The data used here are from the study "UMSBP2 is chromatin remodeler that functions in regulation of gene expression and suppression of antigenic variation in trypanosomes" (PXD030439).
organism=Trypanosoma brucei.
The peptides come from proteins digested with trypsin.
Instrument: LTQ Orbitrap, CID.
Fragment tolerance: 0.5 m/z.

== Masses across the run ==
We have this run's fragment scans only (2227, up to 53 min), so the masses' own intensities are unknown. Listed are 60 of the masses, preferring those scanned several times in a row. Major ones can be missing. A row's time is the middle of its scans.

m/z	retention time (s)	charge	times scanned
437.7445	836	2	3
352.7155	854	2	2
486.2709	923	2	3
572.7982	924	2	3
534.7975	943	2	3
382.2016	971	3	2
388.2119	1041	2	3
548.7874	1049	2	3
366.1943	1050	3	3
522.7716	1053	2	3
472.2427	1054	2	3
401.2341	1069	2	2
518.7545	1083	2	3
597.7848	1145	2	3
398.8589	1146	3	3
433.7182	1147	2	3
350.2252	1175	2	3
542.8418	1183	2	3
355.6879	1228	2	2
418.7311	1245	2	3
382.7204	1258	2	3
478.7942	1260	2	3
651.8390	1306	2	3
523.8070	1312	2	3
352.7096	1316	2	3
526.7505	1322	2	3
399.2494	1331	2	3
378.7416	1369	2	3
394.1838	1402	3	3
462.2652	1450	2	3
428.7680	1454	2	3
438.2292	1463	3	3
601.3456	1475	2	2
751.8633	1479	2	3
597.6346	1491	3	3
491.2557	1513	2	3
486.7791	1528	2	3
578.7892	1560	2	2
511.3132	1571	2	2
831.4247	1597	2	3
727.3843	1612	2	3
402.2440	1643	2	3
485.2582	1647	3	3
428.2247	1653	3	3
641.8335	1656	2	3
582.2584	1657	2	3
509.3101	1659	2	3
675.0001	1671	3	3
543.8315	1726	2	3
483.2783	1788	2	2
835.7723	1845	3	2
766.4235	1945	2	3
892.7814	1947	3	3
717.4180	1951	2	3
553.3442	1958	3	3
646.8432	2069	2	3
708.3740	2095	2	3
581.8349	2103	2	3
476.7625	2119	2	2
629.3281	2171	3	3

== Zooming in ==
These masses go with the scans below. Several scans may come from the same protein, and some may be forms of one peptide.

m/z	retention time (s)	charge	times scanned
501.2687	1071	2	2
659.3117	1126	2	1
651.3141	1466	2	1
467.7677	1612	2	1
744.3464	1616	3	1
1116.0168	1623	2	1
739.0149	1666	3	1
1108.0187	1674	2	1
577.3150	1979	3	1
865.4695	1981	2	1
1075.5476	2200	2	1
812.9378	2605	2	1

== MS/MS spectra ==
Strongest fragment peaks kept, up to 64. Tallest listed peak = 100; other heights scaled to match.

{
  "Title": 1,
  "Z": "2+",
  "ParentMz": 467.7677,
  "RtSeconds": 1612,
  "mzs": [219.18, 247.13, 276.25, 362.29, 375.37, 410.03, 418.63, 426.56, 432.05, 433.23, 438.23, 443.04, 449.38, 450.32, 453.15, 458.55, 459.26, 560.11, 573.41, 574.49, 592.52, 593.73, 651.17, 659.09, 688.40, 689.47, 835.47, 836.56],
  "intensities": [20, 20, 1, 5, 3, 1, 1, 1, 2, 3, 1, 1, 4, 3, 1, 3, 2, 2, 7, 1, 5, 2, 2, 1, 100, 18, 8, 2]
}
Matched peaks: 219.18 is a(2) | 247.13 is b(2) | 362.29 is b(3) | 375.37 is y(3) | 433.23 is a(4) | 560.11 is b(5) | 573.41 is y(5) | 574.49 is y(5) 13C | 688.40 is y(6) | 689.47 is y(6) 13C | 835.47 is y(7) | 836.56 is y(7) 13C
Putative peptide: VFDVVVEK [confident]
Protein: Chaperone protein DnaJ, putative (30J2.30, Q585V4)

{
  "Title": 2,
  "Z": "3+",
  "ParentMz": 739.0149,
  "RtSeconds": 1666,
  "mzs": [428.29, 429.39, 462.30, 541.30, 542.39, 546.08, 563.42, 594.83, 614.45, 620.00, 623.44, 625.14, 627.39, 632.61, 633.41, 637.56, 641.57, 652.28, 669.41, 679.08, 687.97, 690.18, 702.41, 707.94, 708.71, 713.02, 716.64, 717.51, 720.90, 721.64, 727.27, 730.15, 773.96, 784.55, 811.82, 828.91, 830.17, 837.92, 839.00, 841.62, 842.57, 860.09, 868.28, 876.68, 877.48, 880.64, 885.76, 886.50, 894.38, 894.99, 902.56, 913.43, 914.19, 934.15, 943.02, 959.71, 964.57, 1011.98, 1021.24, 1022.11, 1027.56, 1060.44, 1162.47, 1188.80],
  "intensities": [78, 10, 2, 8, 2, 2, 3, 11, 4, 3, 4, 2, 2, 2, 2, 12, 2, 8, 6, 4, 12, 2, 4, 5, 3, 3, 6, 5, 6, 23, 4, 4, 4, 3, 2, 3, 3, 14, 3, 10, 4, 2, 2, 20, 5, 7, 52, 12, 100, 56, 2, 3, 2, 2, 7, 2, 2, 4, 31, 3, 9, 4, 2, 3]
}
Matched peaks: 428.29 is y(4) | 429.39 is y(4) 13C | 541.30 is y(5) | 542.39 is y(5) 13C | 594.83 is b(11)++ | 623.44 is b(12)++ | 669.41 is y(6) | 687.97 is b(13)++ | 702.41 is y(13)++ | 773.96 is b(15)++ | 784.55 is y(7) | 837.92 is b(16)++ | 841.62 is y(8) | 842.57 is y(8) 13C | 894.38 is b(17)++ | 913.43 is b(9) | 943.02 is b(18)++ | 1021.24 is b(20)++ | 1027.56 is y(10) | 1060.44 is b(10)
Putative peptide: GMQHGDSVTFQGEGDQIPGVR [confident]
Protein: Chaperone protein DnaJ, putative (30J2.30, Q585V4)

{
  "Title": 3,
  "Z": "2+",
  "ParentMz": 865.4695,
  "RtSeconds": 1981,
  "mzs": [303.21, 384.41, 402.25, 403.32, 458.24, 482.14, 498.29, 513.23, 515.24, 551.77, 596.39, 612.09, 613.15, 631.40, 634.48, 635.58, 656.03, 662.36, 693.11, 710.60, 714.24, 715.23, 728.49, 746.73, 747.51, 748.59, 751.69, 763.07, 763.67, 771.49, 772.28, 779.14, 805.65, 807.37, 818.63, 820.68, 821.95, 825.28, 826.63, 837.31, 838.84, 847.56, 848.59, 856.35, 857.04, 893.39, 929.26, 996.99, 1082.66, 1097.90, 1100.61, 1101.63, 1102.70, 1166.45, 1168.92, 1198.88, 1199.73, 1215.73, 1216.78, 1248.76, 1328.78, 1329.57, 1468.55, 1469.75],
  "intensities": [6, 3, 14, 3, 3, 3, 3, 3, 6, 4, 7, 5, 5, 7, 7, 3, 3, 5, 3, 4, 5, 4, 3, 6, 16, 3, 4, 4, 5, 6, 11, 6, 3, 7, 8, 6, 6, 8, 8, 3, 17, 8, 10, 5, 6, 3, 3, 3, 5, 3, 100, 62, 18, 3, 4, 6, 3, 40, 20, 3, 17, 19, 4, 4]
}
Matched peaks: 303.21 is b(3) | 402.25 is b(4) | 403.32 is b(4) 13C | 498.29 is b(5)-NH3 | 515.24 is b(5) | 634.48 is y(5) | 635.58 is y(5) 13C | 747.51 is y(6) | 748.59 is y(6) 13C | 771.49 is y(13)++ | 821.95 is y(14)++ | 1082.66 is y(9)-H2O | 1100.61 is y(9) | 1101.63 is y(9) 13C | 1215.73 is y(10) | 1216.78 is y(10) 13C | 1328.78 is y(11)
Putative peptide: STNVIDPQKLWSVSR [confident]
Protein: Chaperone protein DnaJ, putative (30J2.30, Q585V4)

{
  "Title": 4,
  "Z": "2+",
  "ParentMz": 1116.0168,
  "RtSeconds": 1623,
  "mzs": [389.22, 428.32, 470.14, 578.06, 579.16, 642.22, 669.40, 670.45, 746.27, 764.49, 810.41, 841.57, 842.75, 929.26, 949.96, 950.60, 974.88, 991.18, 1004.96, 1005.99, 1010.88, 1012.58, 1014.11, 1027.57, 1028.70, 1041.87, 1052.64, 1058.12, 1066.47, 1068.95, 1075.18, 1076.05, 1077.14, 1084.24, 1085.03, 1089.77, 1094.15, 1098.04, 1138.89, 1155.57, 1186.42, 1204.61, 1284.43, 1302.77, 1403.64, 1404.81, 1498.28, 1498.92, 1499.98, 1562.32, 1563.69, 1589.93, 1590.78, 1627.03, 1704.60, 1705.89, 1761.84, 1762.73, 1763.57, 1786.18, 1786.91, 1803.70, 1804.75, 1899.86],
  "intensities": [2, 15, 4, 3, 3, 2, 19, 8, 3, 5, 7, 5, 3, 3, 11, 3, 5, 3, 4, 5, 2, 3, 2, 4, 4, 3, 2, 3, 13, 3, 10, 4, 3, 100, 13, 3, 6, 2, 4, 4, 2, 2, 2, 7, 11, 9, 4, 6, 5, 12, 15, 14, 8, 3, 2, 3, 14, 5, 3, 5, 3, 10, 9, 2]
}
Relative to scan 2, this peptide measures about 16.00 Da heavier. Shared peaks include scan 2's y(4), y(6), y(8) and y(10). Moved by the same mass: scan 2's b(9) to 929.26.
Matched peaks: 428.32 is y(4) | 470.14 is b(4) | 642.22 is b(6) | 669.40 is y(6) | 670.45 is y(6) 13C | 810.41 is b(8)-H2O | 841.57 is y(8) | 842.75 is y(8) 13C | 929.26 is b(9) | 949.96 is y(18)++ | 1014.11 is y(19)++ | 1027.57 is y(10) | 1155.57 is y(11) | 1186.42 is b(11)-H2O | 1204.61 is b(11) | 1302.77 is y(12) | 1403.64 is y(13) | 1404.81 is y(13) 13C | 1562.32 is b(15) | 1589.93 is y(15) | 1590.78 is y(15) 13C | 1761.84 is y(17) | 1762.73 is y(17) 13C | 1803.70 is b(17) | 1804.75 is b(17) 13C
Putative peptide: GM(+15.99)QHGDSVTFQGEGDQIPGVR [confident]
Protein: Chaperone protein DnaJ, putative (30J2.30, Q585V4)

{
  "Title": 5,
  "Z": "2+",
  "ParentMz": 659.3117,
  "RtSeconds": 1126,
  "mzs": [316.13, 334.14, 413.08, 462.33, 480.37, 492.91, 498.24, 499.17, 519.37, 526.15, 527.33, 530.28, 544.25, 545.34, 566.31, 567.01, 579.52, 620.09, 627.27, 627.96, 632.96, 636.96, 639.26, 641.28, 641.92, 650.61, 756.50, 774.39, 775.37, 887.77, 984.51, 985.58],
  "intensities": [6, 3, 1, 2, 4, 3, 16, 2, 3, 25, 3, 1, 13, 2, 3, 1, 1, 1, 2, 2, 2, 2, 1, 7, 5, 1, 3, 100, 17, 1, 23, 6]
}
Matched peaks: 316.13 is b(3)-H2O | 334.14 is b(3) | 462.33 is y(4) | 492.91 is y(10)++ | 519.37 is y(5) | 526.15 is b(5)-H2O | 527.33 is b(5)-H2O 13C | 544.25 is b(5) | 545.34 is b(5) 13C | 566.31 is y(11)++ | 641.28 is b(6) | 756.50 is y(8)-H2O | 774.39 is y(8) | 775.37 is y(8) 13C | 984.51 is y(10) | 985.58 is y(10) 13C
Putative peptide: EGM(+15.99)PIPGTGGTER [confident]
Protein: Chaperone protein DnaJ, putative (30J2.30, Q585V4)

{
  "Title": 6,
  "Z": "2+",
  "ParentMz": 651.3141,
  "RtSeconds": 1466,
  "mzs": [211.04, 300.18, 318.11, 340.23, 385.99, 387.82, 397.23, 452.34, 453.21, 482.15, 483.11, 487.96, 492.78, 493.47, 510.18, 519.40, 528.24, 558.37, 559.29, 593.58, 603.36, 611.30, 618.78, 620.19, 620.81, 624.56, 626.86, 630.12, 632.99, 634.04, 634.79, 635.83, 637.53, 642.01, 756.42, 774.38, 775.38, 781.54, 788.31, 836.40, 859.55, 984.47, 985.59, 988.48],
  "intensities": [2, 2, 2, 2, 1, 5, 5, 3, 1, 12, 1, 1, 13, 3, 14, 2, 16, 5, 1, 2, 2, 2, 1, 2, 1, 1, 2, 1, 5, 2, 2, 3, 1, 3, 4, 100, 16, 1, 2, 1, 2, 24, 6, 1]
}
Relative to scan 5, this peptide measures about 16.00 Da lighter. Recurring here: that scan's y(5), y(8), y(10) and y(10)++. Shifted by that mass, divided by the ion's charge: that scan's b(3) to 318.11, b(5) to 528.24, y(11)++ to 558.37.
Matched peaks: 318.11 is b(3) | 387.82 is y(8)++ | 397.23 is b(4)-H2O | 492.78 is y(10)++ | 510.18 is b(5)-H2O | 519.40 is y(5) | 528.24 is b(5) | 558.37 is y(11)++ | 603.36 is y(6)-NH3 | 756.42 is y(8)-H2O | 774.38 is y(8) | 775.38 is y(8) 13C | 984.47 is y(10) | 985.59 is y(10) 13C
Putative peptide: EGMPIPGTGGTER [fairly confident]
Protein: Chaperone protein DnaJ, putative (30J2.30, Q585V4)

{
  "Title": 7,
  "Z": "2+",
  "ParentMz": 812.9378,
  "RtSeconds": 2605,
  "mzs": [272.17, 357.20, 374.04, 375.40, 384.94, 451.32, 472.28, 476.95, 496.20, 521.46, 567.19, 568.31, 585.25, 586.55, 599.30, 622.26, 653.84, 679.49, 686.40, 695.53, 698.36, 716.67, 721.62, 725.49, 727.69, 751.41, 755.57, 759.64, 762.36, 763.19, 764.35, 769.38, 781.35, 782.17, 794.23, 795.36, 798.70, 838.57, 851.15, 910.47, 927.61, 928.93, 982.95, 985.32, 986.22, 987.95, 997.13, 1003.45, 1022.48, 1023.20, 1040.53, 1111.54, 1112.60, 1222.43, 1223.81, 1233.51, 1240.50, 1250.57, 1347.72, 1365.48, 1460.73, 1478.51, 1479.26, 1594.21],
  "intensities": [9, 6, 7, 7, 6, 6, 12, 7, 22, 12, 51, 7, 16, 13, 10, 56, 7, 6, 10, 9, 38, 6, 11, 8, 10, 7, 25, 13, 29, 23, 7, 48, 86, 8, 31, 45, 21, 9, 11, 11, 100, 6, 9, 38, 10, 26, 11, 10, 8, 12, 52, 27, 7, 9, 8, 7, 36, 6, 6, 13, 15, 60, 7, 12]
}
Matched peaks: 374.04 is y(3) | 496.20 is b(5)-H2O | 567.19 is b(6)-H2O | 568.31 is b(6)-H2O 13C | 585.25 is b(6) | 622.26 is y(5) | 698.36 is b(7) | 751.41 is y(6)-H2O | 769.38 is y(6) | 781.35 is b(8)-H2O | 782.17 is b(8)-H2O 13C | 910.47 is y(8)-NH3 | 927.61 is y(8) | 1003.45 is b(10) | 1022.48 is y(9)-H2O | 1040.53 is y(9) | 1111.54 is y(10) | 1112.60 is y(10) 13C | 1233.51 is b(12)-H2O | 1240.50 is y(11) | 1347.72 is b(13)-H2O | 1365.48 is b(13) | 1460.73 is b(14)-H2O
Putative peptide: ISLAEALTGFTM(+15.99)NIK [confident]
Protein: Chaperone protein DnaJ, putative (30J2.30, Q585V4)

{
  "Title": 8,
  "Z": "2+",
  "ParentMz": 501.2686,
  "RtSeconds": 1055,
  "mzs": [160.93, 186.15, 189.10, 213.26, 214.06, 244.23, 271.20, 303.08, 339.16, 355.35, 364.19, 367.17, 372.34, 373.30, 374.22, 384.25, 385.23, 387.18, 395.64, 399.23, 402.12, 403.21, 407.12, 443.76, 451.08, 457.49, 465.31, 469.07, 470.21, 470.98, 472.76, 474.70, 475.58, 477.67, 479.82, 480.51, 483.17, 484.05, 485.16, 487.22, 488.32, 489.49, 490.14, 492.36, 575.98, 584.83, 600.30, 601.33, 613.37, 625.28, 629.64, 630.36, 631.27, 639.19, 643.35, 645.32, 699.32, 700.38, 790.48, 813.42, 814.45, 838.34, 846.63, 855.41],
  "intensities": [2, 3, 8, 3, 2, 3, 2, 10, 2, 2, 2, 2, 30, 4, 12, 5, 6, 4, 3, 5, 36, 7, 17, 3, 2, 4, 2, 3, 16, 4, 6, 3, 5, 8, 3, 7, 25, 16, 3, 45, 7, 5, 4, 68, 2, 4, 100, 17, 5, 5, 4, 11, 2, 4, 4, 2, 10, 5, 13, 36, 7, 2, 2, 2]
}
Relative to scan 3, the neutral mass is about 728.40 Da lighter. Shared peaks include that scan's b(3) and b(4). Moved by the same mass, divided by the ion's charge: scan 3's y(9) to 372.34 (y(3) here), y(10) to 487.22 (y(4) here), y(11) to 600.30 (y(5) here), y(13)++ to 407.12 (y(7)++ here).
Matched peaks: 189.10 is b(2) | 303.08 is b(3) | 372.34 is y(3) | 373.30 is y(3) 13C | 374.22 is a(4) | 384.25 is b(4)-H2O | 385.23 is b(4)-NH3 | 402.12 is b(4) | 403.21 is b(4) 13C | 407.12 is y(7)++ | 470.21 is y(4)-NH3 | 487.22 is y(4) | 488.32 is y(4) 13C | 492.36 is p-H2O++ | 600.30 is y(5) | 601.33 is y(5) 13C | 630.36 is b(6) | 631.27 is b(6) 13C | 699.32 is y(6) | 700.38 is y(6) 13C | 813.42 is y(7) | 814.45 is y(7) 13C | 838.34 is b(8)-NH3 | 855.41 is b(8)
Putative peptide: STNVIDPQK [confident]
Protein: Chaperone protein DnaJ, putative (30J2.30, Q585V4)

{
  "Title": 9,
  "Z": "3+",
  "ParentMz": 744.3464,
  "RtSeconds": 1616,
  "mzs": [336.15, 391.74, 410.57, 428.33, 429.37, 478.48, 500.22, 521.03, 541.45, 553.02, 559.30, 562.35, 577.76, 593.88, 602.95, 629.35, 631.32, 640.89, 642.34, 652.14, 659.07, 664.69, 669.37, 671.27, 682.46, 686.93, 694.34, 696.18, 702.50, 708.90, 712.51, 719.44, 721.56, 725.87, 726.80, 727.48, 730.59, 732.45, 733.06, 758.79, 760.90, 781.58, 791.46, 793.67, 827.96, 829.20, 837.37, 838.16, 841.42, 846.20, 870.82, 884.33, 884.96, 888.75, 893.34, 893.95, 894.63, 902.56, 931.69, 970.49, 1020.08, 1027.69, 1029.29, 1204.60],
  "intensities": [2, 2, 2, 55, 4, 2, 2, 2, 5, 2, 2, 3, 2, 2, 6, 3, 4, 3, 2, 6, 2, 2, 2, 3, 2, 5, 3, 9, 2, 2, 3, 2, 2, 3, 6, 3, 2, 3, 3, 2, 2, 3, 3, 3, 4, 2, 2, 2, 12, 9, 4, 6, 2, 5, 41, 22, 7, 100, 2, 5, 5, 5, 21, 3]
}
The same neutral mass as scan 4, in a different charge state and at about the same time. Shared peaks include that scan's b(6), b(11), y(4), y(6), y(8) and y(10).
Matched peaks: 428.33 is y(4) | 429.37 is y(4) 13C | 541.45 is y(5) | 602.95 is b(11)++ | 631.32 is b(12)++ | 642.34 is b(6) | 669.37 is y(6) | 696.18 is b(13)++ | 702.50 is y(13)++ | 841.42 is y(8) | 846.20 is b(16)++ | 893.34 is b(17)-H2O++ | 902.56 is b(17)++ | 1027.69 is y(10) | 1029.29 is b(20)++ | 1204.60 is b(11)
Putative peptide: GM(+15.99)QHGDSVTFQGEGDQIPGVR [confident]
Protein: Chaperone protein DnaJ, putative (30J2.30, Q585V4)

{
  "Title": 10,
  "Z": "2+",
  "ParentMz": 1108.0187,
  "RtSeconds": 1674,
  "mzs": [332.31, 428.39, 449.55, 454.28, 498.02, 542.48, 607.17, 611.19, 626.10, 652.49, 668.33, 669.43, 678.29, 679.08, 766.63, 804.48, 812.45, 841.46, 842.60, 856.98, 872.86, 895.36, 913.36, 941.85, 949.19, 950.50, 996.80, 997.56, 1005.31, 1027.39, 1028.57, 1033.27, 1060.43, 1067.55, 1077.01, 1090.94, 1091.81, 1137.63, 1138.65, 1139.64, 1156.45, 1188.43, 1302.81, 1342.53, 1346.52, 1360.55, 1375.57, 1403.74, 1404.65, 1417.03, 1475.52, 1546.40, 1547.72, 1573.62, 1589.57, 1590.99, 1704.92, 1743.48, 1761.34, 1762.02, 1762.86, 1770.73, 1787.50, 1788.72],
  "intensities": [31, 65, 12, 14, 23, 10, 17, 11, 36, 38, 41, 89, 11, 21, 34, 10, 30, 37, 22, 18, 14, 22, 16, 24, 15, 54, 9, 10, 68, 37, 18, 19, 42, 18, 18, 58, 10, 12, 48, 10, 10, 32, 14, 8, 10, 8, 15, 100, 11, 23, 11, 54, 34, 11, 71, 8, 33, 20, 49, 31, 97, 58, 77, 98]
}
Same neutral mass as scan 2, in a different charge state and at about the same time. Shared peaks include scan 2's b(9), b(10), y(4), y(6), y(8) and y(10).
Matched peaks: 428.39 is y(4) | 454.28 is b(4) | 626.10 is b(6) | 669.43 is y(6) | 812.45 is b(8) | 841.46 is y(8) | 842.60 is y(8) 13C | 895.36 is b(9)-H2O | 913.36 is b(9) | 1027.39 is y(10) | 1028.57 is y(10) 13C | 1060.43 is b(10) | 1137.63 is y(11)-H2O | 1188.43 is b(11) | 1302.81 is y(12) | 1346.52 is a(13) | 1403.74 is y(13) | 1404.65 is y(13) 13C | 1546.40 is b(15) | 1589.57 is y(15) | 1704.92 is y(16) | 1762.02 is y(17) | 1787.50 is b(17)
Putative peptide: GMQHGDSVTFQGEGDQIPGVR [confident]
Protein: Chaperone protein DnaJ, putative (30J2.30, Q585V4)

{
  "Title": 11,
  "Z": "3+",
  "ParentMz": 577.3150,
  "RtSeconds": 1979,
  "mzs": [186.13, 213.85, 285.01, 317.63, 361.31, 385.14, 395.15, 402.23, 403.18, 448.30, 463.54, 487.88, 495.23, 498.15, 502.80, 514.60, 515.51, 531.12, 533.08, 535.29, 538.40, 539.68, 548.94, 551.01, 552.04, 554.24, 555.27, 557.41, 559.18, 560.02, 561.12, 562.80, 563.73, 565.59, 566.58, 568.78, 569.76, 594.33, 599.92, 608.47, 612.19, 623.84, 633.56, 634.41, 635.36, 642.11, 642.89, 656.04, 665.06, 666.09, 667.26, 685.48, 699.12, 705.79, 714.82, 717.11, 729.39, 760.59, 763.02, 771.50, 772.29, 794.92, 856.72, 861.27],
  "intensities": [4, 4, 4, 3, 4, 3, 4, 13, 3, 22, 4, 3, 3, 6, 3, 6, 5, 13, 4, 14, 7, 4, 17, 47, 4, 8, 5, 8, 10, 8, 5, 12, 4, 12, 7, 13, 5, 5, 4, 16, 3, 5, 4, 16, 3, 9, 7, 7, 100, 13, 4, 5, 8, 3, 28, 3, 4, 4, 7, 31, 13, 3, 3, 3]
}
The same neutral mass as scan 3, in a different charge state and at about the same time. Shared peaks include that scan's b(4), y(5) and y(13)++.
Matched peaks: 361.31 is y(3) | 402.23 is b(4) | 403.18 is b(4) 13C | 448.30 is y(4) | 548.94 is b(10)++ | 551.01 is y(9)++ | 608.47 is y(10)++ | 634.41 is y(5) | 635.36 is y(5) 13C | 642.11 is b(11)++ | 665.06 is y(11)++ | 714.82 is y(12)++ | 729.39 is y(6)-H2O | 771.50 is y(13)++
Putative peptide: STNVIDPQKLWSVSR [confident]
Protein: Chaperone protein DnaJ, putative (30J2.30, Q585V4)

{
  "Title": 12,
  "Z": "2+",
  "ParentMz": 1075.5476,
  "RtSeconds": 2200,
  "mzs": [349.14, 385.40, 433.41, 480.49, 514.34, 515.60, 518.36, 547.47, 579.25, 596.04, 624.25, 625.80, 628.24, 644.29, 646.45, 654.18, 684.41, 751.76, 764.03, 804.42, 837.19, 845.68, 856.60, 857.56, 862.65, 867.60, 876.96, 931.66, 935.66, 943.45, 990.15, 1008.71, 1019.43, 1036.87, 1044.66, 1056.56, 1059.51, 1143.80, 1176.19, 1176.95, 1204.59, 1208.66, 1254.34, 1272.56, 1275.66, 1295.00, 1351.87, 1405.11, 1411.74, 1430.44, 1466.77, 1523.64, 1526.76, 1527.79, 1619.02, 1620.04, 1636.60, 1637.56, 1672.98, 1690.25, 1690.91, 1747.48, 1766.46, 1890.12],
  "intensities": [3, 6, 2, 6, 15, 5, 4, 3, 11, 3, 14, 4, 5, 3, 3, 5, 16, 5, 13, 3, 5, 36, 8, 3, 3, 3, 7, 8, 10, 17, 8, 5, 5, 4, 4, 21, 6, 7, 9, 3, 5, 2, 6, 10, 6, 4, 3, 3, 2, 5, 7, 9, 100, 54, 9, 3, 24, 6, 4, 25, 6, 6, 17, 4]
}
Matched peaks: 385.40 is y(3) | 433.41 is a(4) | 514.34 is y(4) | 624.25 is b(5) | 684.41 is y(6) | 764.03 is y(15)++ | 845.68 is y(16)++ | 856.60 is y(8) | 857.56 is y(8) 13C | 935.66 is y(18)-H2O++ | 943.45 is y(9) | 1056.56 is y(10) | 1351.87 is b(13) | 1411.74 is y(14)-H2O | 1466.77 is b(14) | 1523.64 is b(15) | 1526.76 is y(15) | 1527.79 is y(15) 13C | 1619.02 is b(16)-H2O | 1620.04 is b(16)-H2O 13C | 1636.60 is b(16) | 1637.56 is b(16) 13C
Putative peptide: FDVVYPSAQSLSGDGIEPLR [confident]
Protein: Chaperone protein DnaJ, putative (30J2.30, Q585V4)

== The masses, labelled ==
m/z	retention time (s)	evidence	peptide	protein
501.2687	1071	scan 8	STNVIDPQK	30J2.30
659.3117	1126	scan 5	EGM(+15.99)PIPGTGGTER	30J2.30
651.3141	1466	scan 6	EGMPIPGTGGTER	30J2.30
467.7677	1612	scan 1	VFDVVVEK	30J2.30
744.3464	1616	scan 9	GM(+15.99)QHGDSVTFQGEGDQIPGVR	30J2.30
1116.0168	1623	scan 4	GM(+15.99)QHGDSVTFQGEGDQIPGVR	30J2.30
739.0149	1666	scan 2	GMQHGDSVTFQGEGDQIPGVR	30J2.30
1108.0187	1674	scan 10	GMQHGDSVTFQGEGDQIPGVR	30J2.30
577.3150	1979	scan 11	STNVIDPQKLWSVSR	30J2.30
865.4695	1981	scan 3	STNVIDPQKLWSVSR	30J2.30
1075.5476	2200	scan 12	FDVVYPSAQSLSGDGIEPLR	30J2.30
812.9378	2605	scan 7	ISLAEALTGFTM(+15.99)NIK	30J2.30

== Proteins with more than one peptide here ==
- Scans 1, 2, 3, 4, 5, 6, 7, 8, 9, 10, 11 and 12: 7 peptides of Chaperone protein DnaJ, putative (30J2.30, Q585V4). These scans cover residues 210-238, 268-282, 293-320 and 327-346 of its 404 residues.